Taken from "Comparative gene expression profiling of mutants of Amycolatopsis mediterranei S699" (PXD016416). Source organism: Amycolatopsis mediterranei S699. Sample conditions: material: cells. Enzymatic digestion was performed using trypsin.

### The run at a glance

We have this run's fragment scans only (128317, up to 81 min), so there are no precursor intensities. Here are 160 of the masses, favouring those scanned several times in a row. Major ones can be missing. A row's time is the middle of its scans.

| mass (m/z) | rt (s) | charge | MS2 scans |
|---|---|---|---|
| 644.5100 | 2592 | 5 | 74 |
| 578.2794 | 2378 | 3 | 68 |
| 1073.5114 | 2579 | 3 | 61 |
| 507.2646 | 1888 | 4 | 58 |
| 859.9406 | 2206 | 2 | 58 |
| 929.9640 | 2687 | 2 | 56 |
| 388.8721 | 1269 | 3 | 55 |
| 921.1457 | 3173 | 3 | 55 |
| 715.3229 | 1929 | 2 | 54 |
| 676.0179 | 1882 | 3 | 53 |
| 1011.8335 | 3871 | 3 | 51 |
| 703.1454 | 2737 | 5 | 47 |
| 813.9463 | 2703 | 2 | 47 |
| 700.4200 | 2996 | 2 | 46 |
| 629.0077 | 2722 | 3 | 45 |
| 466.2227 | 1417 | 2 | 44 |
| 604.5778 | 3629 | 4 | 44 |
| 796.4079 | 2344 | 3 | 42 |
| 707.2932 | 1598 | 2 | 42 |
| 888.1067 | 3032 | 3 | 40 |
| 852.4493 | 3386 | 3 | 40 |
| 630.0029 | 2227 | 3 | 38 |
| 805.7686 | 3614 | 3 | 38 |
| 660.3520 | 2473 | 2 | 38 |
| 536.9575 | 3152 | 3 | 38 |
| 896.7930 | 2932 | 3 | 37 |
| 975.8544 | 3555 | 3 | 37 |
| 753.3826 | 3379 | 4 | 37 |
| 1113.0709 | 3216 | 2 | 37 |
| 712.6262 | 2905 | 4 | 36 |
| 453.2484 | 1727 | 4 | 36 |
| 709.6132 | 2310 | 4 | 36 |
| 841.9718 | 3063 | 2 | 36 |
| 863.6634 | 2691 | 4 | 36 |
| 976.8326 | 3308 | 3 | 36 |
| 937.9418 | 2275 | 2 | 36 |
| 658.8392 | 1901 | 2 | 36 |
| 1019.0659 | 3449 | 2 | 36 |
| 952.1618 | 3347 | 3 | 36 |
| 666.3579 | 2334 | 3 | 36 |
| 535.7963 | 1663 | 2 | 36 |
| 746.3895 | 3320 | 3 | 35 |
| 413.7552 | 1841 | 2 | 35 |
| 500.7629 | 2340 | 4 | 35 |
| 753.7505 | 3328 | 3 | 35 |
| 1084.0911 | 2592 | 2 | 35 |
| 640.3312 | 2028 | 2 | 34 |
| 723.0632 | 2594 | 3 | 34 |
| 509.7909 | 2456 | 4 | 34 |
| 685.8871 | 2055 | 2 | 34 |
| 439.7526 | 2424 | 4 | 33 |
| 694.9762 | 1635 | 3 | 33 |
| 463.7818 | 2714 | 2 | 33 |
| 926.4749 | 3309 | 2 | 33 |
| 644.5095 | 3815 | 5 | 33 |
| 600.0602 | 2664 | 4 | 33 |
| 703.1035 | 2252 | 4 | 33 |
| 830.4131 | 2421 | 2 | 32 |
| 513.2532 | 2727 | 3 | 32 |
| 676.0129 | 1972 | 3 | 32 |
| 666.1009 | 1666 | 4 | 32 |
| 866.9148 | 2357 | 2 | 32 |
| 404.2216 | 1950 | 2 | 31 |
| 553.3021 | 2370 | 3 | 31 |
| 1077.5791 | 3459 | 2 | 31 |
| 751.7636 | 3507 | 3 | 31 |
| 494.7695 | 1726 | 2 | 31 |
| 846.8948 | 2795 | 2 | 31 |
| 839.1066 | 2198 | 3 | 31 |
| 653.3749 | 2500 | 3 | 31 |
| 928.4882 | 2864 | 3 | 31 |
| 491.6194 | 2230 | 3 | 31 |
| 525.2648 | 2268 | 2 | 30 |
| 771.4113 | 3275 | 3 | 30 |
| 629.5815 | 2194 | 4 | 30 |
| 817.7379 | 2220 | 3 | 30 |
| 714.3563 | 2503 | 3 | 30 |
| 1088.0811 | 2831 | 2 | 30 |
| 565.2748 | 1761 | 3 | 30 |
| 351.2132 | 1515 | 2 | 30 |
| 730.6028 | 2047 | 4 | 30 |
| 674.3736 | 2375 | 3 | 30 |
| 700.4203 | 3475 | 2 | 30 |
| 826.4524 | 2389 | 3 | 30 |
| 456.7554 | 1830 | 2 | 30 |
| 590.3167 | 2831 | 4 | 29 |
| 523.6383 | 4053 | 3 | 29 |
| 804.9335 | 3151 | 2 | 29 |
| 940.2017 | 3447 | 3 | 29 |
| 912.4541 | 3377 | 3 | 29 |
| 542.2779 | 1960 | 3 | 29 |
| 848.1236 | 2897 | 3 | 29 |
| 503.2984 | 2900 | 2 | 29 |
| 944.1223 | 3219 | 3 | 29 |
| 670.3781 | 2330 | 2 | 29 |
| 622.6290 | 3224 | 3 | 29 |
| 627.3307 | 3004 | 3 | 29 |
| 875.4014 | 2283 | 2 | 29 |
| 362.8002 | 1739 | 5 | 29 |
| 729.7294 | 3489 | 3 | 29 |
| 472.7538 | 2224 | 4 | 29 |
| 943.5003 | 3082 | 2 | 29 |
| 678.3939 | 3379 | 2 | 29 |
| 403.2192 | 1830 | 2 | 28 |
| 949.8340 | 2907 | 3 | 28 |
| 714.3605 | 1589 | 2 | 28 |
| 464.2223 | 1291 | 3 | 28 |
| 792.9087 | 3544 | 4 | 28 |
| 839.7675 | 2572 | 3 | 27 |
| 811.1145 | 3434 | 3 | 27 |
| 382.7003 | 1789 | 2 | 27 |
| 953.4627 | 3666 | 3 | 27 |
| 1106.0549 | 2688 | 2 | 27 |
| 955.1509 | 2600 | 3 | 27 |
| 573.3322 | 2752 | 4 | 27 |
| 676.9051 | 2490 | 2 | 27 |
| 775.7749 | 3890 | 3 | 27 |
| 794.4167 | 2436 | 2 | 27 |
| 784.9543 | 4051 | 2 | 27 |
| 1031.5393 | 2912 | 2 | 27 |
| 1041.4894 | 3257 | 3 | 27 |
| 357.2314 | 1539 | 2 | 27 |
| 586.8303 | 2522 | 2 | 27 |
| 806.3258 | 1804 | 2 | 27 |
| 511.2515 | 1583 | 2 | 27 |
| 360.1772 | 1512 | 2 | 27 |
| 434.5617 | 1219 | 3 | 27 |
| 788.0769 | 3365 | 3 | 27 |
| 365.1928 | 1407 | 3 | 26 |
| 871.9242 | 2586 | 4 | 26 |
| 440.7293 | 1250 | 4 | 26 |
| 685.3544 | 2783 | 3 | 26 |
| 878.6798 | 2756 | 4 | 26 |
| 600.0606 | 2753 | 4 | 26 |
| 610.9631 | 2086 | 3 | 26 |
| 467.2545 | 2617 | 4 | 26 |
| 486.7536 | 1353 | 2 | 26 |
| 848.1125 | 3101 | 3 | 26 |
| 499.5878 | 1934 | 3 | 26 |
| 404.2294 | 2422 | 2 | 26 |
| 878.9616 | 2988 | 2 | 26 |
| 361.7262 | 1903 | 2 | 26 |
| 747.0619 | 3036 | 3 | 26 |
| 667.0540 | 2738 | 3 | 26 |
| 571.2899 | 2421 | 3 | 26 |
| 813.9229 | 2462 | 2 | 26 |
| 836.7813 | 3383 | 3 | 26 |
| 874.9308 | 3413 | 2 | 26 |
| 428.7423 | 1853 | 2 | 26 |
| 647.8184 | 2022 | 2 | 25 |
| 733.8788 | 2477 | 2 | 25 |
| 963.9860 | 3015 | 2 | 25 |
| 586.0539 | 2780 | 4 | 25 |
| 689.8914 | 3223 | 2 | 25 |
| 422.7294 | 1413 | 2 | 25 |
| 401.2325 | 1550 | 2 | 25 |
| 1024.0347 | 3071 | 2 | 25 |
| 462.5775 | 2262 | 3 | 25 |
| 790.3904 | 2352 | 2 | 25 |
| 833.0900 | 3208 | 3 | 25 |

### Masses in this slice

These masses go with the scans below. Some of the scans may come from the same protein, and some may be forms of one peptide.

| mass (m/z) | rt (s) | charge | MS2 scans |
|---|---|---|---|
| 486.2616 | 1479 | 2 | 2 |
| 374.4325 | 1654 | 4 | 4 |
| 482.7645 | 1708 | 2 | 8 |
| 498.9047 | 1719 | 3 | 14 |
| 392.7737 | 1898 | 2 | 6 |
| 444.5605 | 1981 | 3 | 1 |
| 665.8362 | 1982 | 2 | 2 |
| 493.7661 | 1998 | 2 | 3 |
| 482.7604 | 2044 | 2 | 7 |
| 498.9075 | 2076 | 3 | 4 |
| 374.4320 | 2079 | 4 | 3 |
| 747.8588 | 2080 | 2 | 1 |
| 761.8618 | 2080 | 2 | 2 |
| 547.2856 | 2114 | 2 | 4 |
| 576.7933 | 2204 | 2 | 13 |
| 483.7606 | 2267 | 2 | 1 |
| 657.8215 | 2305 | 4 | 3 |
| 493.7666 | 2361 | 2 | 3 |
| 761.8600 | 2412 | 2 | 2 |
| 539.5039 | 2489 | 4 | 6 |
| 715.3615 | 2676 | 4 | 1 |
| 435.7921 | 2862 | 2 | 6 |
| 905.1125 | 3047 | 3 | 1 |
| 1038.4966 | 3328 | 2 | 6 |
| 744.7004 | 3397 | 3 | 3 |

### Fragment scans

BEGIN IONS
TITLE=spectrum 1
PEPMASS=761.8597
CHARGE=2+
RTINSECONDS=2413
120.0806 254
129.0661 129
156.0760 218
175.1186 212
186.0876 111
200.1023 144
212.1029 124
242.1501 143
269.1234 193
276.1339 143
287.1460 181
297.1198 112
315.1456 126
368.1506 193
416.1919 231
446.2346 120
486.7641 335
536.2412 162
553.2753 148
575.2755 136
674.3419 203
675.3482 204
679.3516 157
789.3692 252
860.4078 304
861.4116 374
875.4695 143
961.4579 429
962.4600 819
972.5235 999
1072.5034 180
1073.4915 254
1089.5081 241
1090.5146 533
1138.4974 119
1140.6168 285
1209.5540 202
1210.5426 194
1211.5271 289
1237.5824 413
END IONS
Candidates:
1) GAGTFQTADVEEAAR, probability 99%
Source protein: LmbE family protein (RAM_03225, A0A9R0NR70)
Assigned peaks: 175.1186 y1+, 446.2346 y4+, 575.2755 y5+, 674.3419 y6+, 789.3692 y7+, 860.4078 y8+, 961.4579 y9+, 1089.5081 y10+, 129.0661 b2+, 186.0876 b3+, 1072.5034 y10-NH3+, 269.1234 b4-H2O+, 416.1919 b5-H2O+, 120.0806 Imm-F

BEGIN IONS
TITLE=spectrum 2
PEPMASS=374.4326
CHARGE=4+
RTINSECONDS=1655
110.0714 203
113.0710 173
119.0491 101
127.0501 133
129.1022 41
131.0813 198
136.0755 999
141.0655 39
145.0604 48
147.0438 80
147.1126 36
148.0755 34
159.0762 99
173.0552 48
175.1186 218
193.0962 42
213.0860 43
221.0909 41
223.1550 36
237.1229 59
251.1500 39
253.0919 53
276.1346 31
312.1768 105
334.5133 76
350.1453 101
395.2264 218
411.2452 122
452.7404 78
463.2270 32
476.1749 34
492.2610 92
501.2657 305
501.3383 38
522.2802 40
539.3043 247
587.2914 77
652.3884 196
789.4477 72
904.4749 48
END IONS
Candidates:
1) GTYGDPDHIQVHR, probability 99%
Source protein: LmbE family protein (RAM_03225, A0A9R0NR70)
Assigned peaks: 175.1186 y1+, 312.1768 y2+, 411.2452 y3+, 539.3043 y4+, 652.3884 y5+, 789.4477 y6+, 395.2264 y6++, 904.4749 y7+, 452.7404 y7++, 501.2657 y8++, 334.5133 y8+++, 587.2914 y10++, 159.0762 b2+, 522.2802 y4-NH3+, 492.2610 y8-H2O++, 141.0655 b2-H2O+, 476.1749 b5-H2O+, 131.0813 a2+, 145.0604 int. GD-CO, 173.0552 int. GD, 193.0962 int. YG-CO, 213.0860 int. DP, 221.0909 int. YG, 223.1550 int. HI-CO, 251.1500 int. HI, 253.0919 int. DH, 350.1453 int. PDH, 463.2270 int. PDHI, 110.0714 Imm-H, 136.0755 Imm-Y

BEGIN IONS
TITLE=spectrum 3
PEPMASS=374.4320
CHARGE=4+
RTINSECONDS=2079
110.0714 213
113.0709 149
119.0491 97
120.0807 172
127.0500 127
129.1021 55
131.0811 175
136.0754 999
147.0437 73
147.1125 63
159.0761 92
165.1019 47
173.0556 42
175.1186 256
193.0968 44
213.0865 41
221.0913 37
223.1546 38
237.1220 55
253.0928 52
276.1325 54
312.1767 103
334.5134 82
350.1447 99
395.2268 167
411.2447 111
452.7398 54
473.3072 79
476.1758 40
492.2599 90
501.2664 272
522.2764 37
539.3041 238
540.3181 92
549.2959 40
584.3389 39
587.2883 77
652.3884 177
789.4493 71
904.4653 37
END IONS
The same precursor as scan 2, but 7 min later. Recurring here: that scan's y5+, y6+, y6++, y7+, y7++, y8++, y8+++ and y10++.
Candidates:
1) GTYGDPDHIQVHR, probability 99%
Source protein: LmbE family protein (RAM_03225, A0A9R0NR70)
Assigned peaks: 175.1186 y1+, 312.1767 y2+, 411.2447 y3+, 539.3041 y4+, 652.3884 y5+, 789.4493 y6+, 395.2268 y6++, 904.4653 y7+, 452.7398 y7++, 501.2664 y8++, 334.5134 y8+++, 587.2883 y10++, 159.0761 b2+, 522.2764 y4-NH3+, 492.2599 y8-H2O++, 476.1758 b5-H2O+, 131.0811 a2+, 173.0556 int. GD, 193.0968 int. YG-CO, 213.0865 int. DP, 221.0913 int. YG, 253.0928 int. DH, 350.1447 int. PDH, 110.0714 Imm-H, 136.0754 Imm-Y

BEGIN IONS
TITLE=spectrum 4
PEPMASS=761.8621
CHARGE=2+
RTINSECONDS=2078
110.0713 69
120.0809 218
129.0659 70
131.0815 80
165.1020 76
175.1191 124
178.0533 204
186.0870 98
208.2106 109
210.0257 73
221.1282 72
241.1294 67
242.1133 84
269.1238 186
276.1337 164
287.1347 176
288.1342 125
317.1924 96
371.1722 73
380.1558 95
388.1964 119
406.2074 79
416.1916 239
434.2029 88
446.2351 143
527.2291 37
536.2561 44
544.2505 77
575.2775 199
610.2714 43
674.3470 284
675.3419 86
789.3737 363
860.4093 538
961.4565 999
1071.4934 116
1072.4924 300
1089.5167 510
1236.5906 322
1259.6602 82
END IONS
Same precursor as scan 1, but 6 min earlier. The peaks in common include that scan's y1+, y4+, y5+, y6+, y7+, y8+, y9+ and y10+.
Candidates:
1) GAGTFQTADVEEAAR, probability 99%
Source protein: LmbE family protein (RAM_03225, A0A9R0NR70)
Assigned peaks: 175.1191 y1+, 317.1924 y3+, 446.2351 y4+, 575.2775 y5+, 674.3470 y6+, 789.3737 y7+, 860.4093 y8+, 961.4565 y9+, 1089.5167 y10+, 1236.5906 y11+, 129.0659 b2+, 186.0870 b3+, 287.1347 b4+, 434.2029 b5+, 1072.4924 y10-NH3+, 536.2561 y10-H2O++, 269.1238 b4-H2O+, 416.1916 b5-H2O+, 544.2505 b6-H2O+, 406.2074 a5+, 276.1337 int. FQ, 120.0809 Imm-F

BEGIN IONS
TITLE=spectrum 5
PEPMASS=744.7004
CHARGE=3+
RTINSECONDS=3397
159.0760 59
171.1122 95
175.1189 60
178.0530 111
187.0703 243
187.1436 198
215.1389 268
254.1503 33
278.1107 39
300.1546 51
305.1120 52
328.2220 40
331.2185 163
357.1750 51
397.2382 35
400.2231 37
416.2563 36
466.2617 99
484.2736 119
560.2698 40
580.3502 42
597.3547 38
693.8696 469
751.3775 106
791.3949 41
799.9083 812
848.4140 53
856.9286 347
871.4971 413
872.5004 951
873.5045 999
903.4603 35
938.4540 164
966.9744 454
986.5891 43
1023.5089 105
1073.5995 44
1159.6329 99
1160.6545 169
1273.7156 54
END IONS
Candidates:
1) GELGYNPDGLLAEGETLGDRR, probability 99%
Source protein: LmbE family protein (RAM_03225, A0A9R0NR70)
Assigned peaks: 175.1189 y1+, 331.2185 y2+, 903.4603 y8+, 693.8696 y13++, 751.3775 y14++, 799.9083 y15++, 856.9286 y16++, 938.4540 y17++, 966.9744 y18++, 1023.5089 y19++, 187.0703 b2+, 300.1546 b3+, 357.1750 b4+, 791.3949 y15-NH3++, 848.4140 y16-NH3++, 159.0760 a2+, 171.1122 int. LG, 187.1436 int. TL-CO, 215.1389 int. TL, 278.1107 int. YN

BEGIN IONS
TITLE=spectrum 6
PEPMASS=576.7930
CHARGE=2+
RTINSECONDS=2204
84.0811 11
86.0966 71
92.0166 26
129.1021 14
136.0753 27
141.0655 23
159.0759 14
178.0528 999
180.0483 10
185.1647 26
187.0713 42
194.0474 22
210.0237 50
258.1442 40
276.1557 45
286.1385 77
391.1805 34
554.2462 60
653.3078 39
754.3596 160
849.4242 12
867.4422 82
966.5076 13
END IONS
Candidates:
1) ADVLTVYDEK, probability 99%
Source protein: LmbE family protein (RAM_03225, A0A9R0NR70)
Assigned peaks: 276.1557 y2+, 391.1805 y3+, 554.2462 y4+, 653.3078 y5+, 754.3596 y6+, 867.4422 y7+, 966.5076 y8+, 187.0713 b2+, 286.1385 b3+, 129.1021 y1-H2O+, 849.4242 y7-H2O+, 159.0759 a2+, 258.1442 a3+, 84.0811 Imm-K-NH3, 86.0966 Imm-L/I, 136.0753 Imm-Y

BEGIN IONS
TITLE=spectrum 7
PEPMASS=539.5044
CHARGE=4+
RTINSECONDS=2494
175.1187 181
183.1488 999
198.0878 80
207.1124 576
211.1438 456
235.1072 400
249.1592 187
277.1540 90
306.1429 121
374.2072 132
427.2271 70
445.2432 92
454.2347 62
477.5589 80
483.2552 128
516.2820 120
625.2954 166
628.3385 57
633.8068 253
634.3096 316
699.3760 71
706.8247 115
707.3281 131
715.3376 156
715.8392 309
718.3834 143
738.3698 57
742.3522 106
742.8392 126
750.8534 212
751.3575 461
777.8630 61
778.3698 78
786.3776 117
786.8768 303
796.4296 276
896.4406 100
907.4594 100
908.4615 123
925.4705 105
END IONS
Candidates: no confident match

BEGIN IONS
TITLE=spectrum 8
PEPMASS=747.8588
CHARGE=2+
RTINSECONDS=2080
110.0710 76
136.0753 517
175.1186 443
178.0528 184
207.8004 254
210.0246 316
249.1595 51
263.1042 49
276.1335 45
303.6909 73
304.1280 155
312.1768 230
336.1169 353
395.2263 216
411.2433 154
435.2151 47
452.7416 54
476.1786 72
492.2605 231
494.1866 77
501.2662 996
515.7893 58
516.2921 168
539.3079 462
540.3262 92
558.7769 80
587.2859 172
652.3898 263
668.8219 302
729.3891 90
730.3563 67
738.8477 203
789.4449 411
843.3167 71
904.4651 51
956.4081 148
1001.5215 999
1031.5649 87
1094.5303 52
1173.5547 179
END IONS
The same neutral mass as scan 2, at another charge, but 7 min later. Shared peaks include that scan's y4+, y5+, y6+, y6++, y7+, y7++, y8++ and y10++.
Candidates:
1) GTYGDPDHIQVHR, probability 99%
Source protein: LmbE family protein (RAM_03225, A0A9R0NR70)
Assigned peaks: 175.1186 y1+, 312.1768 y2+, 411.2433 y3+, 539.3079 y4+, 652.3898 y5+, 789.4449 y6+, 395.2263 y6++, 904.4651 y7+, 452.7416 y7++, 1001.5215 y8+, 501.2662 y8++, 558.7769 y9++, 1173.5547 y10+, 587.2859 y10++, 668.8219 y11++, 494.1866 b5+, 843.3167 b8+, 956.4081 b9+, 492.2605 y8-H2O++, 304.1280 b3-H2O+, 476.1786 b5-H2O+, 738.8477 precursor-H2O++, 336.1169 int. YGD, 110.0710 Imm-H, 136.0753 Imm-Y

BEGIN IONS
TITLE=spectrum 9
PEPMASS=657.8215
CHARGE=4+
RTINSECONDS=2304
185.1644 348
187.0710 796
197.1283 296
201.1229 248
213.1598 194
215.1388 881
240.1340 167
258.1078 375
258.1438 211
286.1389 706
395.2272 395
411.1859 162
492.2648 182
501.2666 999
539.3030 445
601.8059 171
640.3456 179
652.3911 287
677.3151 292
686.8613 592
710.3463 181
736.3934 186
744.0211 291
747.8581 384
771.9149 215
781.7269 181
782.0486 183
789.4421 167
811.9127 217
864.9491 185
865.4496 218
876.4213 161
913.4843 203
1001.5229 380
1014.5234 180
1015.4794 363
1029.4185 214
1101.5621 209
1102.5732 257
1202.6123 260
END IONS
Compared with scan 8, this peptide measures about 1133.55 Da heavier. The peaks in common include that scan's y4+, y5+, y6+, y6++, y8+ and y8++.
Candidates:
1) ADVLTVYDEKGTYGDPDHIQVHR, probability 99%
Source protein: LmbE family protein (RAM_03225, A0A9R0NR70)
Assigned peaks: 539.3030 y4+, 652.3911 y5+, 789.4421 y6+, 395.2272 y6++, 1001.5229 y8+, 501.2666 y8++, 747.8581 y13++, 811.9127 y14++, 876.4213 y15++, 1015.4794 y17++, 677.3151 y17+++, 710.3463 y18+++, 744.0211 y19+++, 781.7269 y20+++, 187.0710 b2+, 286.1389 b3+, 492.2648 y8-H2O++, 258.1438 a3+, 185.1644 int. VL-CO, 197.1283 int. LT-H2O, 201.1229 int. TV, 213.1598 int. VL, 215.1388 int. LT

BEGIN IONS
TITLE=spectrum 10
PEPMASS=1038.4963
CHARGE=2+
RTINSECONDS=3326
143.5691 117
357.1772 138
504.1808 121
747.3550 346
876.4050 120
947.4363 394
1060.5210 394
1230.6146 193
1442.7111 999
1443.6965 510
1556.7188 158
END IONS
Candidates:
1) GELGYNPDGLLAEGETLGDR, probability 90%
Source protein: LmbE family protein (RAM_03225, A0A9R0NR70)
Assigned peaks: 747.3550 y7+, 876.4050 y8+, 947.4363 y9+, 1060.5210 y10+, 1230.6146 y12+, 1442.7111 y14+, 1556.7188 y15+, 357.1772 b4+

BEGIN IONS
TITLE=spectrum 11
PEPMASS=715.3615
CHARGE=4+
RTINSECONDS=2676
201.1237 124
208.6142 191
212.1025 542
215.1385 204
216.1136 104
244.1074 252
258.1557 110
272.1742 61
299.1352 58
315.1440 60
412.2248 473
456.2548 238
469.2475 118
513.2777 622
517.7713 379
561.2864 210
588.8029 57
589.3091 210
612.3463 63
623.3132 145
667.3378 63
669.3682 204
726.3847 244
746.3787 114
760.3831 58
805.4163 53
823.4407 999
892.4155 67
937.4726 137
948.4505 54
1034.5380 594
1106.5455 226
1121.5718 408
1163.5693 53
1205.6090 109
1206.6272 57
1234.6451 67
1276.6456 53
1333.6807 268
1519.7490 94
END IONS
Candidates: unidentified

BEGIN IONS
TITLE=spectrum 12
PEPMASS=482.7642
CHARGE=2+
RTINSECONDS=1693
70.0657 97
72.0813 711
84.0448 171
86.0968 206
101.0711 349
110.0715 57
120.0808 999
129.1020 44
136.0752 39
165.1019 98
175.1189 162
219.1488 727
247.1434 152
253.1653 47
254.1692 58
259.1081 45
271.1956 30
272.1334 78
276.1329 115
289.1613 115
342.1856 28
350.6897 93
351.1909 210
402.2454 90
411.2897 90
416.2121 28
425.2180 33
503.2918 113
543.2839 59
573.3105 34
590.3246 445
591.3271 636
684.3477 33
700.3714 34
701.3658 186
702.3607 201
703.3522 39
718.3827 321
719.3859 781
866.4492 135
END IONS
Candidates:
1) VFQSTINR, probability 99%
Source protein: LmbE family protein (RAM_03225, A0A9R0NR70)
Assigned peaks: 175.1189 y1+, 289.1613 y2+, 402.2454 y3+, 503.2918 y4+, 590.3246 y5+, 718.3827 y6+, 247.1434 b2+, 272.1334 y2-NH3+, 700.3714 y6-H2O+, 350.6897 y6-H2O++, 219.1488 a2+, 276.1329 int. FQ, 416.2121 int. STIN, 72.0813 Imm-V, 84.0448 Imm-Q-NH3, 86.0968 Imm-L/I, 101.0711 Imm-Q, 120.0808 Imm-F

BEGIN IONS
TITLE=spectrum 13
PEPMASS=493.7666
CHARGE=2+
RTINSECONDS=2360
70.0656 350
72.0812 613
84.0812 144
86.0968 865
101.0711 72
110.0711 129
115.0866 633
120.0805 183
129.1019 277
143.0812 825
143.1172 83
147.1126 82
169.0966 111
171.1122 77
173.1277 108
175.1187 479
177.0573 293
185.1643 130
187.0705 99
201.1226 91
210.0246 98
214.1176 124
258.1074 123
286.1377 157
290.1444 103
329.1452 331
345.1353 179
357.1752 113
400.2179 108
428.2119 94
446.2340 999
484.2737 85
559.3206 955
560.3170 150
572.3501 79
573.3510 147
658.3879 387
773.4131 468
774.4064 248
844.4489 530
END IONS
Candidates:
1) AAADVLGVDR, probability 99%
Source protein: LmbE family protein (RAM_03225, A0A9R0NR70)
Assigned peaks: 175.1187 y1+, 290.1444 y2+, 446.2340 y4+, 559.3206 y5+, 658.3879 y6+, 773.4131 y7+, 844.4489 y8+, 143.0812 b2+, 214.1176 b3+, 329.1452 b4+, 428.2119 b5+, 115.0866 a2+, 400.2179 a5+, 143.1172 int. LG-CO, 171.1122 int. LG, 187.0705 int. AD, 258.1074 int. AAD, 286.1377 int. ADV, 357.1752 int. AADV, 72.0812 Imm-V, 86.0968 Imm-L/I

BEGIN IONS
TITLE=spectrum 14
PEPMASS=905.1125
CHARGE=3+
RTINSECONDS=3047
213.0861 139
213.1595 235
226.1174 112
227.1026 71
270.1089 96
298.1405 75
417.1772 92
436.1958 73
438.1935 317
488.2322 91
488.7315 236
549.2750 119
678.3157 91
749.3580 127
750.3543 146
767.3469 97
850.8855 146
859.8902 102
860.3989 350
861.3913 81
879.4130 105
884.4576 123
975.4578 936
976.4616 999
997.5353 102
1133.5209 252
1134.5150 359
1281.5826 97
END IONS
Candidates:
1) VLAEQAGVDLPAGPDFGTPEAELTC[Carbamidomethyl]R, probability 90%
Source protein: LmbE family protein (RAM_03225, A0A9R0NR70)
Assigned peaks: 436.1958 y3+, 549.2750 y4+, 678.3157 y5+, 749.3580 y6+, 975.4578 y8+, 488.2322 y8++, 1133.5209 y10+, 213.1595 b2+, 860.3989 y7-H2O+, 861.3913 y7-NH3+, 850.8855 y16-NH3++, 213.0861 int. PD, 226.1174 int. PAG, 227.1026 int. PE, 270.1089 int. GPD, 298.1405 int. PEA, 417.1772 int. GPDF, 438.1935 int. PAGPD, 976.4616 y8+ isotope

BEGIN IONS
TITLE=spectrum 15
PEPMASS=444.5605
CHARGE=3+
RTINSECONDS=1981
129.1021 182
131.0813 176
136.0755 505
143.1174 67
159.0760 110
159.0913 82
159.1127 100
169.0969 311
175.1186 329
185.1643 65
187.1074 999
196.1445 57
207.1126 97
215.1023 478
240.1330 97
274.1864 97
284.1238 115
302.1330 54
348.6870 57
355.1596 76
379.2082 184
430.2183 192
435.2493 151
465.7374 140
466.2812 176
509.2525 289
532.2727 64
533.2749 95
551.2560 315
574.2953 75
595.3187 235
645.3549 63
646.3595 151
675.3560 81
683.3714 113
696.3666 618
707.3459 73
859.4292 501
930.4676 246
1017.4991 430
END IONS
Candidates:
1) VDVSAYTEYKR with an M+1 precursor, probability 99%
Source protein: LmbE family protein (RAM_03225, A0A9R0NR70)
Assigned peaks: 175.1186 y1+, 466.2812 y3+, 595.3187 y4+, 696.3666 y5+, 348.6870 y5++, 859.4292 y6+, 430.2183 y6++, 930.4676 y7+, 465.7374 y7++, 1017.4991 y8+, 509.2525 y8++, 215.1023 b2+, 187.1074 a2+, 131.0813 int. SA-CO, 159.0760 int. SA, 284.1238 int. DVS-H2O, 302.1330 int. DVS, 136.0755 Imm-Y

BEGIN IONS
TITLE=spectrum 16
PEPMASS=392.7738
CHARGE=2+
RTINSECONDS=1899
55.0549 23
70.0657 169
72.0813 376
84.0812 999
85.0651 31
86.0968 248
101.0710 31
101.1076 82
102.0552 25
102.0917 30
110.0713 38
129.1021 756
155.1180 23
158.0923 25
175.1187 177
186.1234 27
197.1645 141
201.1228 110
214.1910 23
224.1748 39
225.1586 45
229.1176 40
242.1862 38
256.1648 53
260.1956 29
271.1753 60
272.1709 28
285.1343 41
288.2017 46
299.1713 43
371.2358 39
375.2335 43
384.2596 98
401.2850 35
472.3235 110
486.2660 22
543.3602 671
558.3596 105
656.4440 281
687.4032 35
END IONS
Candidates:
1) KLAAILR, probability 99%
Source protein: LmbE family protein (RAM_03225, A0A9R0NR70)
Assigned peaks: 175.1187 y1+, 288.2017 y2+, 401.2850 y3+, 472.3235 y4+, 543.3602 y5+, 656.4440 y6+, 242.1862 b2+, 384.2596 b4+, 158.0923 y1-NH3+, 271.1753 y2-NH3+, 224.1748 b2-H2O+, 225.1586 b2-NH3+, 101.1076 a1+, 214.1910 a2+, 256.1648 int. LAA, 84.0812 Imm-K-NH3, 86.0968 Imm-L/I

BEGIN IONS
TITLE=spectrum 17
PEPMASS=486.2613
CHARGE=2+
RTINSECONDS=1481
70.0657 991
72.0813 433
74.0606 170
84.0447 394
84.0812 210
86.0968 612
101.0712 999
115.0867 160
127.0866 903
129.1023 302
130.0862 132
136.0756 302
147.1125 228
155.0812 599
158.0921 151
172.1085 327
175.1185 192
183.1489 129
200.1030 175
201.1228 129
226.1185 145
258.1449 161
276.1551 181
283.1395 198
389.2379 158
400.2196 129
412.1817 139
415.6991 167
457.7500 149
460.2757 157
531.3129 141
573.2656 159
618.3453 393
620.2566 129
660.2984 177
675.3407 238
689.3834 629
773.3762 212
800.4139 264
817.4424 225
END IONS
Candidates:
1) GPQASAALEK, probability 99%
Source protein: Phosphocarrier protein HPr (RAM_39795, A0A9R0P4Y9)
Assigned peaks: 147.1125 y1+, 276.1551 y2+, 389.2379 y3+, 460.2757 y4+, 531.3129 y5+, 618.3453 y6+, 689.3834 y7+, 817.4424 y8+, 457.7500 y9++, 155.0812 b2+, 283.1395 b3+, 129.1023 y1-H2O+, 130.0862 y1-NH3+, 258.1449 y2-H2O+, 800.4139 y8-NH3+, 400.2196 y8-H2O++, 127.0866 a2+, 172.1085 int. QA-CO, 200.1030 int. QA, 226.1185 int. PQ, 70.0657 Imm-P, 84.0447 Imm-E-H2O, 84.0812 Imm-K-NH3, 86.0968 Imm-L/I, 101.0712 Imm-Q

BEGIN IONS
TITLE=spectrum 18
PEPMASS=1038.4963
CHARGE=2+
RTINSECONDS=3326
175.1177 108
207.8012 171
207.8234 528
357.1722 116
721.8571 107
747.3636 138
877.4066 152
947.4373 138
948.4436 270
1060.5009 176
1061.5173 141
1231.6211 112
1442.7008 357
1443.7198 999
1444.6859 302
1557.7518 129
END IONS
Same precursor as scan 10 and at about the same time. Recurring here: that scan's b4+, y7+, y9+ and y14+.
Candidates:
1) GELGYNPDGLLAEGETLGDR, probability 90%
Source protein: LmbE family protein (RAM_03225, A0A9R0NR70)
Assigned peaks: 175.1177 y1+, 747.3636 y7+, 947.4373 y9+, 1442.7008 y14+, 721.8571 y14++, 357.1722 b4+

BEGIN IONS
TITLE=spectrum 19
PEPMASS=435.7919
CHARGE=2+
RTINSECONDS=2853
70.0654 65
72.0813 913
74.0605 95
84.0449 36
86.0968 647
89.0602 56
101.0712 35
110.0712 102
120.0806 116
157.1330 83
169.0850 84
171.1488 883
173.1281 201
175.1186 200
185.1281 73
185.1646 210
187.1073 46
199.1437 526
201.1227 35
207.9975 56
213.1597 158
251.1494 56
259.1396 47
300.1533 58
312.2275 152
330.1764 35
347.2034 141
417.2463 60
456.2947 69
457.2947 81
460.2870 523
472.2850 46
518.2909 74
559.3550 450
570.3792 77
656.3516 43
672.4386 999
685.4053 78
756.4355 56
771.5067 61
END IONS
Candidates:
1) VVLVLATR, probability 99%
Source protein: LmbE family protein (RAM_03225, A0A9R0NR70)
Assigned peaks: 175.1186 y1+, 347.2034 y3+, 460.2870 y4+, 559.3550 y5+, 672.4386 y6+, 771.5067 y7+, 199.1437 b2+, 312.2275 b3+, 259.1396 y2-NH3+, 330.1764 y3-NH3+, 171.1488 a2+, 157.1330 int. LA-CO, 185.1281 int. LA, 185.1646 int. VL-CO, 213.1597 int. VL, 72.0813 Imm-V, 74.0605 Imm-T, 86.0968 Imm-L/I

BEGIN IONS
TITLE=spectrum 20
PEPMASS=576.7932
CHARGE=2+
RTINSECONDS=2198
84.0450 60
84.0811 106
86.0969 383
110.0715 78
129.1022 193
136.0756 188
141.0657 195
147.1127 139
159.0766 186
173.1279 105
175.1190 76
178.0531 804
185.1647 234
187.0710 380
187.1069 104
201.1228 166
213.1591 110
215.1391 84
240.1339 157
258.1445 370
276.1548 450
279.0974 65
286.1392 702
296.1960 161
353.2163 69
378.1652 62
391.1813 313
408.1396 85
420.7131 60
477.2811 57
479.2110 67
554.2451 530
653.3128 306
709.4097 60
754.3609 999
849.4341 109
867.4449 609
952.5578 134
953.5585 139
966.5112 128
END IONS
The same precursor as scan 6 and at about the same time. Shared peaks include scan 6's b3+, y2+, y3+, y4+, y5+, y6+, y7+ and y8+.
Candidates:
1) ADVLTVYDEK, probability 99%
Source protein: LmbE family protein (RAM_03225, A0A9R0NR70)
Assigned peaks: 147.1127 y1+, 276.1548 y2+, 391.1813 y3+, 554.2451 y4+, 653.3128 y5+, 754.3609 y6+, 867.4449 y7+, 966.5112 y8+, 187.0710 b2+, 286.1392 b3+, 129.1022 y1-H2O+, 849.4341 y7-H2O+, 159.0766 a2+, 258.1445 a3+, 173.1279 int. TV-CO, 185.1647 int. VL-CO, 201.1228 int. TV, 213.1591 int. VL, 215.1391 int. LT, 279.0974 int. YD, 378.1652 int. VYD, 408.1396 int. YDE, 479.2110 int. TVYD, 84.0450 Imm-E-H2O, 84.0811 Imm-K-NH3, 86.0969 Imm-L/I, 136.0756 Imm-Y

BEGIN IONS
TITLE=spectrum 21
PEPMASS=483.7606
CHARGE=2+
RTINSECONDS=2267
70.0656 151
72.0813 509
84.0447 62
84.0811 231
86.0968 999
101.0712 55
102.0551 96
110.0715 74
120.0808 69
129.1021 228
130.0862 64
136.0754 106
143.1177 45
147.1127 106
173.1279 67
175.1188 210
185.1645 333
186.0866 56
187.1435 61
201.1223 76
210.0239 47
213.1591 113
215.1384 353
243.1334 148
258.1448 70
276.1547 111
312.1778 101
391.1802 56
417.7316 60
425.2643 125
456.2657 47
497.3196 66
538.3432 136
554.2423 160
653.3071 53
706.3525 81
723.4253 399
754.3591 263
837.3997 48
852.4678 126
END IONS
Compared with scan 6, this peptide measures about 186.06 Da lighter. Recurring here: scan 6's y2+, y3+, y4+, y5+ and y6+.
Candidates:
1) VLTVYDEK, probability 99%
Source protein: LmbE family protein (RAM_03225, A0A9R0NR70)
Assigned peaks: 147.1127 y1+, 276.1547 y2+, 391.1802 y3+, 554.2423 y4+, 653.3071 y5+, 754.3591 y6+, 213.1591 b2+, 129.1021 y1-H2O+, 130.0862 y1-NH3+, 258.1448 y2-H2O+, 185.1645 a2+, 173.1279 int. TV-CO, 187.1435 int. LT-CO, 201.1223 int. TV, 215.1384 int. LT, 72.0813 Imm-V, 84.0447 Imm-E-H2O, 84.0811 Imm-K-NH3, 86.0968 Imm-L/I, 102.0551 Imm-E, 136.0754 Imm-Y

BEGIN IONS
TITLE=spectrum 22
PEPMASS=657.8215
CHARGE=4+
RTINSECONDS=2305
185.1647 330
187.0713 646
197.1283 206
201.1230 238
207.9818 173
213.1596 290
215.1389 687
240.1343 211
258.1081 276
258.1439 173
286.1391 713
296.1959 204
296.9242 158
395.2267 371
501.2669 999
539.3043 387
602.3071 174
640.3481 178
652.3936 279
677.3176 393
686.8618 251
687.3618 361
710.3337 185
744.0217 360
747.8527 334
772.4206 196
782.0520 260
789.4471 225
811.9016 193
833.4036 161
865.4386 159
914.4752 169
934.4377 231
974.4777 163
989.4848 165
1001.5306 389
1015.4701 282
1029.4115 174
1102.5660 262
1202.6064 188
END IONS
Same precursor as scan 9 and at about the same time. The peaks in common include that scan's y8+, y8++, y13++, y14++, y17++, y17+++, y18+++ and y19+++.
Candidates:
1) ADVLTVYDEKGTYGDPDHIQVHR, probability 99%
Source protein: LmbE family protein (RAM_03225, A0A9R0NR70)
Assigned peaks: 539.3043 y4+, 652.3936 y5+, 789.4471 y6+, 395.2267 y6++, 1001.5306 y8+, 501.2669 y8++, 747.8527 y13++, 811.9016 y14++, 1015.4701 y17++, 677.3176 y17+++, 710.3337 y18+++, 744.0217 y19+++, 187.0713 b2+, 286.1391 b3+, 772.4206 y6-NH3+, 258.1439 a3+, 185.1647 int. VL-CO, 197.1283 int. LT-H2O, 201.1230 int. TV, 213.1596 int. VL, 215.1389 int. LT

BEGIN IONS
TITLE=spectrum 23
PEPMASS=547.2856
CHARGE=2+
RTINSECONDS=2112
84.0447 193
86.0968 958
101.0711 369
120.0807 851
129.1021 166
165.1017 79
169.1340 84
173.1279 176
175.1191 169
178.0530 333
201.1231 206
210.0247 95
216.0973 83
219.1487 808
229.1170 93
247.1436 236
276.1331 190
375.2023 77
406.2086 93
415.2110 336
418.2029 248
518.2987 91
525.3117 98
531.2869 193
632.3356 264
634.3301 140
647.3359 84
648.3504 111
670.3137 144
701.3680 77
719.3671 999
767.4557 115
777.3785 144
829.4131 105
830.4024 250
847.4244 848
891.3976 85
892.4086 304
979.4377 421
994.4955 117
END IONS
Against scan 12, the neutral mass is about 129.04 Da heavier. The peaks in common include that scan's b2+. Shifted by that mass: that scan's y2+ to 418.2029 (y3+ here), y3+ to 531.2869 (y4+ here), y4+ to 632.3356 (y5+ here), y5+ to 719.3671 (y6+ here), y6+ to 847.4244 (y7+ here).
Candidates:
1) VFQSTINRE, probability 99%
Source protein: LmbE family protein (RAM_03225, A0A9R0NR70)
Assigned peaks: 418.2029 y3+, 531.2869 y4+, 632.3356 y5+, 719.3671 y6+, 847.4244 y7+, 994.4955 y8+, 247.1436 b2+, 375.2023 b3+, 829.4131 y7-H2O+, 830.4024 y7-NH3+, 415.2110 y7-H2O++, 219.1487 a2+, 216.0973 int. QS, 276.1331 int. FQ, 84.0447 Imm-E-H2O, 86.0968 Imm-L/I, 101.0711 Imm-Q, 120.0807 Imm-F

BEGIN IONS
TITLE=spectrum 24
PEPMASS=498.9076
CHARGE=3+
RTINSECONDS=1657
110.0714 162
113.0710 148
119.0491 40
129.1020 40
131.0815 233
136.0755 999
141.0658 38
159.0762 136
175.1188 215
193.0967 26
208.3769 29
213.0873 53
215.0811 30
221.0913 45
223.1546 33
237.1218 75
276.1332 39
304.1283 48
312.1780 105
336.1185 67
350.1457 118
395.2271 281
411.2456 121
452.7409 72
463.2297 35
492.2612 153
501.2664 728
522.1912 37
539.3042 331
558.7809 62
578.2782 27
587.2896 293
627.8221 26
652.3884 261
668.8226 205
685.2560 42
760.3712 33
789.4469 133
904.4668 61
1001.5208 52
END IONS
Same neutral mass as scan 2, at another charge and at about the same time. Recurring here: scan 2's y4+, y5+, y6+, y6++, y7+, y7++, y8++ and y10++.
Candidates:
1) GTYGDPDHIQVHR, probability 99%
Source protein: LmbE family protein (RAM_03225, A0A9R0NR70)
Assigned peaks: 175.1188 y1+, 312.1780 y2+, 411.2456 y3+, 539.3042 y4+, 652.3884 y5+, 789.4469 y6+, 395.2271 y6++, 904.4668 y7+, 452.7409 y7++, 1001.5208 y8+, 501.2664 y8++, 558.7809 y9++, 587.2896 y10++, 668.8226 y11++, 159.0762 b2+, 492.2612 y8-H2O++, 141.0658 b2-H2O+, 304.1283 b3-H2O+, 131.0815 a2+, 193.0967 int. YG-CO, 213.0873 int. DP, 221.0913 int. YG, 336.1185 int. YGD, 350.1457 int. PDH, 463.2297 int. PDHI, 110.0714 Imm-H, 136.0755 Imm-Y

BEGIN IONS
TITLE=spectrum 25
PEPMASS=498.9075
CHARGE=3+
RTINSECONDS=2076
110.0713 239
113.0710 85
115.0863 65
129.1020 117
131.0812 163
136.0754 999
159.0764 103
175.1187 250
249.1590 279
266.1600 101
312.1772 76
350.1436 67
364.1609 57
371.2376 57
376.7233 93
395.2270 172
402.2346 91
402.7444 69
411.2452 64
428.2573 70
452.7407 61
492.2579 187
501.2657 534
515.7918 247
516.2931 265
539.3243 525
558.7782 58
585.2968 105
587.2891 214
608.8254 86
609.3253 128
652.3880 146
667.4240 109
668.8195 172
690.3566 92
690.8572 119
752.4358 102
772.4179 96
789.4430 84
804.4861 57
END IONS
Same precursor as scan 24, but 7 min later. Recurring here: that scan's y5+, y6+, y6++, y7++, y8++, y9++, y10++ and y11++.
Candidates:
1) GTYGDPDHIQVHR, probability 99%
Source protein: LmbE family protein (RAM_03225, A0A9R0NR70)
Assigned peaks: 175.1187 y1+, 312.1772 y2+, 411.2452 y3+, 652.3880 y5+, 789.4430 y6+, 395.2270 y6++, 452.7407 y7++, 501.2657 y8++, 558.7782 y9++, 587.2891 y10++, 668.8195 y11++, 159.0764 b2+, 772.4179 y6-NH3+, 492.2579 y8-H2O++, 131.0812 a2+, 350.1436 int. PDH, 690.3566 int. PDHIQV, 110.0713 Imm-H, 136.0754 Imm-Y

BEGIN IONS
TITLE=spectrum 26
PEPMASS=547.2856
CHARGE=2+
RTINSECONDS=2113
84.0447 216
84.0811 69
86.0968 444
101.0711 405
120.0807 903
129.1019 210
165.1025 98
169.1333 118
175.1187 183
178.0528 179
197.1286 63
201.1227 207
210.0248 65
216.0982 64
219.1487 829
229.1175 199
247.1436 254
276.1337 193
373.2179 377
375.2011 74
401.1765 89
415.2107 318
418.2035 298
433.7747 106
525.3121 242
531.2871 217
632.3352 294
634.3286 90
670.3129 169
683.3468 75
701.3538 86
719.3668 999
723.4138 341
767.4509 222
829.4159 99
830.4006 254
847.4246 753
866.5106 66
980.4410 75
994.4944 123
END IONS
Same precursor as scan 23 and at about the same time. Shared peaks include scan 23's b2+, b3+, y3+, y4+, y5+, y6+, y7+ and y8+.
Candidates:
1) VFQSTINRE, probability 99%
Source protein: LmbE family protein (RAM_03225, A0A9R0NR70)
Assigned peaks: 418.2035 y3+, 531.2871 y4+, 632.3352 y5+, 719.3668 y6+, 847.4246 y7+, 994.4944 y8+, 247.1436 b2+, 375.2011 b3+, 401.1765 y3-NH3+, 701.3538 y6-H2O+, 829.4159 y7-H2O+, 830.4006 y7-NH3+, 415.2107 y7-H2O++, 219.1487 a2+, 216.0982 int. QS, 276.1337 int. FQ, 84.0447 Imm-E-H2O, 86.0968 Imm-L/I, 101.0711 Imm-Q, 120.0807 Imm-F

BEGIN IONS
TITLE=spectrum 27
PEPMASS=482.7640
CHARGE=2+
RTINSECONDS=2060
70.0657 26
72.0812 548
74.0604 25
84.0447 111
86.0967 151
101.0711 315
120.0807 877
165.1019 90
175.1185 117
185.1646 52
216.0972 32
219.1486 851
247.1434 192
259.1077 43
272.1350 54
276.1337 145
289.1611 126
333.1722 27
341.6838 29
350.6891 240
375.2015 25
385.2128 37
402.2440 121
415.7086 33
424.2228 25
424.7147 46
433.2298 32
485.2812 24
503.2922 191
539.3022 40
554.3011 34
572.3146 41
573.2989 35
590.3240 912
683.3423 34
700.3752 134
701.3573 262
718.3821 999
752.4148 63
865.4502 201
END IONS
The same precursor as scan 12, but 6 min later. Recurring here: that scan's b2+, y1+, y2+, y3+, y4+, y5+ and y6+.
Candidates:
1) VFQSTINR, probability 99%
Source protein: LmbE family protein (RAM_03225, A0A9R0NR70)
Assigned peaks: 175.1185 y1+, 289.1611 y2+, 402.2440 y3+, 503.2922 y4+, 590.3240 y5+, 718.3821 y6+, 865.4502 y7+, 433.2298 y7++, 247.1434 b2+, 375.2015 b3+, 272.1350 y2-NH3+, 485.2812 y4-H2O+, 572.3146 y5-H2O+, 573.2989 y5-NH3+, 700.3752 y6-H2O+, 701.3573 y6-NH3+, 350.6891 y6-H2O++, 424.2228 y7-H2O++, 424.7147 y7-NH3++, 219.1486 a2+, 216.0972 int. QS, 276.1337 int. FQ, 72.0812 Imm-V, 74.0604 Imm-T, 84.0447 Imm-Q-NH3, 86.0967 Imm-L/I, 101.0711 Imm-Q, 120.0807 Imm-F

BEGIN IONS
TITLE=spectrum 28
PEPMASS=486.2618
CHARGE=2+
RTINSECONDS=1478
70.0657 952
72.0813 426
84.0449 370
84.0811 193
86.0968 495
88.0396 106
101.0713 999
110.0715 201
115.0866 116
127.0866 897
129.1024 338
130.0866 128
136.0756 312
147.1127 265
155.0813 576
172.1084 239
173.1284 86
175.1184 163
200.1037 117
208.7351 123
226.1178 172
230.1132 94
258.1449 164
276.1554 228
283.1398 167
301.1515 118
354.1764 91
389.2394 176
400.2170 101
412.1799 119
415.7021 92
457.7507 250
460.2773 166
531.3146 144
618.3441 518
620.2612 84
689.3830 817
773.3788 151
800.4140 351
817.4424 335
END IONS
The same precursor as scan 17 and at about the same time. Shared peaks include scan 17's y2+, y3+, y4+, y5+, y6+, y7+, y8+ and y9++.
Candidates:
1) GPQASAALEK, probability 99%
Source protein: Phosphocarrier protein HPr (RAM_39795, A0A9R0P4Y9)
Assigned peaks: 147.1127 y1+, 276.1554 y2+, 389.2394 y3+, 460.2773 y4+, 531.3146 y5+, 618.3441 y6+, 689.3830 y7+, 817.4424 y8+, 457.7507 y9++, 155.0813 b2+, 283.1398 b3+, 354.1764 b4+, 129.1024 y1-H2O+, 130.0866 y1-NH3+, 258.1449 y2-H2O+, 800.4140 y8-NH3+, 400.2170 y8-H2O++, 127.0866 a2+, 172.1084 int. QA-CO, 200.1037 int. QA, 226.1178 int. PQ, 230.1132 int. ASA, 301.1515 int. ASAA, 70.0657 Imm-P, 84.0449 Imm-E-H2O, 84.0811 Imm-K-NH3, 86.0968 Imm-L/I, 101.0713 Imm-Q

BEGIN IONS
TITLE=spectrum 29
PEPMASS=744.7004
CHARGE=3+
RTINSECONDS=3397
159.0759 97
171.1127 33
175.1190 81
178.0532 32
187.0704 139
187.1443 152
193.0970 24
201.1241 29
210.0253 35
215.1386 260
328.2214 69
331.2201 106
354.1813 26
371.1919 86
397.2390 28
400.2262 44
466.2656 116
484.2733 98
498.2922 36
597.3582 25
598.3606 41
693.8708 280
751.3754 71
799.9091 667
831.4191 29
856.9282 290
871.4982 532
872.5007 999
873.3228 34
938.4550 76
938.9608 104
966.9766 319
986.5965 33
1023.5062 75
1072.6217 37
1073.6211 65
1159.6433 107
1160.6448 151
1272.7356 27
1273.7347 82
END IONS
Same precursor as scan 5 and at about the same time. Recurring here: scan 5's y2+, y13++, y14++, y15++, y16++, y17++, y18++ and y19++.
Candidates:
1) GELGYNPDGLLAEGETLGDRR, probability 90%
Source protein: LmbE family protein (RAM_03225, A0A9R0NR70)
Assigned peaks: 175.1190 y1+, 331.2201 y2+, 693.8708 y13++, 751.3754 y14++, 799.9091 y15++, 856.9282 y16++, 938.4550 y17++, 966.9766 y18++, 1023.5062 y19++, 187.0704 b2+, 159.0759 a2+, 371.1919 int. LAEG, 938.9608 y17++ isotope

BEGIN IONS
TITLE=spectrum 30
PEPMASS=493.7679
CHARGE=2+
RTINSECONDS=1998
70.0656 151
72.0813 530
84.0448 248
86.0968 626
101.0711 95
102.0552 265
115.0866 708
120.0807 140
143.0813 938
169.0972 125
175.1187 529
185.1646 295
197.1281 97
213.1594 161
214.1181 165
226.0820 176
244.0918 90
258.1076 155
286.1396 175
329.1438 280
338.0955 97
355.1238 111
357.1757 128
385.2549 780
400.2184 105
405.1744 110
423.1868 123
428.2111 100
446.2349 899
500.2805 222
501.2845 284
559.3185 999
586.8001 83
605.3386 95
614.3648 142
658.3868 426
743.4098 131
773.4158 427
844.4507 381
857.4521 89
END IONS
The same precursor as scan 13, but 6 min earlier. The peaks in common include that scan's b4+, b5+, y1+, y4+, y5+, y6+, y7+ and y8+.
Candidates:
1) AAADVLGVDR, probability 99%
Source protein: LmbE family protein (RAM_03225, A0A9R0NR70)
Assigned peaks: 175.1187 y1+, 446.2349 y4+, 559.3185 y5+, 658.3868 y6+, 773.4158 y7+, 844.4507 y8+, 143.0813 b2+, 214.1181 b3+, 329.1438 b4+, 428.2111 b5+, 115.0866 a2+, 400.2184 a5+, 185.1646 int. VL-CO, 213.1594 int. VL, 258.1076 int. AAD, 286.1396 int. ADV, 357.1757 int. AADV, 72.0813 Imm-V, 86.0968 Imm-L/I

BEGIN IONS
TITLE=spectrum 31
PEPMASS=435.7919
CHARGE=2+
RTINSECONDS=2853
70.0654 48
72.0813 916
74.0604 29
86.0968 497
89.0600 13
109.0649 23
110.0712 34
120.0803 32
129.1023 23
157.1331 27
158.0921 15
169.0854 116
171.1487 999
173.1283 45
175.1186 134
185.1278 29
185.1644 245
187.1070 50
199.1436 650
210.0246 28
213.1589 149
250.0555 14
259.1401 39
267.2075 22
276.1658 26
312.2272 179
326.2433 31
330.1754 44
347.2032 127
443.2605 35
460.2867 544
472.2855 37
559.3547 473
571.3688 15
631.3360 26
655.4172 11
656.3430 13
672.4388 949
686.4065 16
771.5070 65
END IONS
Same precursor as scan 19 and at about the same time. The peaks in common include scan 19's b2+, b3+, y1+, y3+, y4+, y5+, y6+ and y7+.
Candidates:
1) VVLVLATR, probability 99%
Source protein: LmbE family protein (RAM_03225, A0A9R0NR70)
Assigned peaks: 175.1186 y1+, 276.1658 y2+, 347.2032 y3+, 460.2867 y4+, 559.3547 y5+, 672.4388 y6+, 771.5070 y7+, 199.1436 b2+, 312.2272 b3+, 158.0921 y1-NH3+, 259.1401 y2-NH3+, 330.1754 y3-NH3+, 443.2605 y4-NH3+, 655.4172 y6-NH3+, 171.1487 a2+, 157.1331 int. LA-CO, 185.1278 int. LA, 185.1644 int. VL-CO, 213.1589 int. VL, 326.2433 int. LVL, 72.0813 Imm-V, 74.0604 Imm-T, 86.0968 Imm-L/I

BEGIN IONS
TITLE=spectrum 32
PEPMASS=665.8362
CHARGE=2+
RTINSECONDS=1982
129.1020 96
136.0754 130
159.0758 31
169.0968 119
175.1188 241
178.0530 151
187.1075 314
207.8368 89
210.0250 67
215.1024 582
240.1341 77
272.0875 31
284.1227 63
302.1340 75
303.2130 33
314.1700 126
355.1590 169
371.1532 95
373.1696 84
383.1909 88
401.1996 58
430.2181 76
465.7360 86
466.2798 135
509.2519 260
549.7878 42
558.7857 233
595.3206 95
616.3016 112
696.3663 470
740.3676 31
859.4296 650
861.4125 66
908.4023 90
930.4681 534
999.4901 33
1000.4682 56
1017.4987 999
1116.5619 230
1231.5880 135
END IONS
Candidates:
1) VDVSAYTEYKR, probability 99%
Source protein: LmbE family protein (RAM_03225, A0A9R0NR70)
Assigned peaks: 175.1188 y1+, 303.2130 y2+, 466.2798 y3+, 595.3206 y4+, 696.3663 y5+, 859.4296 y6+, 430.2181 y6++, 930.4681 y7+, 465.7360 y7++, 1017.4987 y8+, 509.2519 y8++, 1116.5619 y9+, 558.7857 y9++, 1231.5880 y10+, 616.3016 y10++, 215.1024 b2+, 314.1700 b3+, 401.1996 b4+, 999.4901 y8-H2O+, 1000.4682 y8-NH3+, 549.7878 y9-H2O++, 383.1909 b4-H2O+, 187.1075 a2+, 159.0758 int. SA, 284.1227 int. DVS-H2O, 302.1340 int. DVS, 373.1696 int. DVSA, 136.0754 Imm-Y

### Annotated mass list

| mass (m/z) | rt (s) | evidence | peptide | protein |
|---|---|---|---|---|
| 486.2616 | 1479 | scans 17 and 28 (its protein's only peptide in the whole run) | GPQASAALEK | Phosphocarrier protein HPr (A0A9R0P4Y9) (rests on one peptide) |
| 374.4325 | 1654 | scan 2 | GTYGDPDHIQVHR | LmbE family protein (A0A9R0NR70) |
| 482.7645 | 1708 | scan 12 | VFQSTINR | LmbE family protein (A0A9R0NR70) |
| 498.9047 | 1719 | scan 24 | GTYGDPDHIQVHR | LmbE family protein (A0A9R0NR70) |
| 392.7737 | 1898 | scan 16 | KLAAILR | LmbE family protein (A0A9R0NR70) |
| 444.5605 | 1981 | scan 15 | VDVSAYTEYKR with an M+1 precursor | LmbE family protein (A0A9R0NR70) |
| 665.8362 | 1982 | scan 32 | VDVSAYTEYKR | LmbE family protein (A0A9R0NR70) |
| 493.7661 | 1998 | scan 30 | AAADVLGVDR | LmbE family protein (A0A9R0NR70) |
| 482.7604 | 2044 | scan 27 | VFQSTINR | LmbE family protein (A0A9R0NR70) |
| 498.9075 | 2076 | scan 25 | GTYGDPDHIQVHR | LmbE family protein (A0A9R0NR70) |
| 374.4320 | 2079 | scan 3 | GTYGDPDHIQVHR | LmbE family protein (A0A9R0NR70) |
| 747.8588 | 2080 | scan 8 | GTYGDPDHIQVHR | LmbE family protein (A0A9R0NR70) |
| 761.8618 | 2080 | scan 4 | GAGTFQTADVEEAAR | LmbE family protein (A0A9R0NR70) |
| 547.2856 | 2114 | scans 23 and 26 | VFQSTINRE | LmbE family protein (A0A9R0NR70) |
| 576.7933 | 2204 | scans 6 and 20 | ADVLTVYDEK | LmbE family protein (A0A9R0NR70) |
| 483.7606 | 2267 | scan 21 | VLTVYDEK | LmbE family protein (A0A9R0NR70) |
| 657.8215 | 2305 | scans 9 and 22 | ADVLTVYDEKGTYGDPDHIQVHR | LmbE family protein (A0A9R0NR70) |
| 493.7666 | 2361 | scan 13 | AAADVLGVDR | LmbE family protein (A0A9R0NR70) |
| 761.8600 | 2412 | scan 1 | GAGTFQTADVEEAAR | LmbE family protein (A0A9R0NR70) |
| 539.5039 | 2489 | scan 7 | no label | - |
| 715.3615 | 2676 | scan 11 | no label | - |
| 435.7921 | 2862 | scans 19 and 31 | VVLVLATR | LmbE family protein (A0A9R0NR70) |
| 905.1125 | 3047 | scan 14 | VLAEQAGVDLPAGPDFGTPEAELTC[Carbamidomethyl]R | LmbE family protein (A0A9R0NR70) |
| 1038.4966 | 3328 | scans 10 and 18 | GELGYNPDGLLAEGETLGDR | LmbE family protein (A0A9R0NR70) |
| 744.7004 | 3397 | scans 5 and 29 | GELGYNPDGLLAEGETLGDRR | LmbE family protein (A0A9R0NR70) |

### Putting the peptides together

- Scans 1, 2, 3, 4, 5, 6, 8, 9, 10, 12, 13, 14, 15, 16, 18, 19, 20, 21, 22, 23, 24, 25, 26, 27, 29, 30, 31 and 32: 14 peptides of LmbE family protein (RAM_03225, A0A9R0NR70). These scans cover residues 32-60, 66-75, 92-113, 117-139, 153-161 and 169-205 of its 255 residues.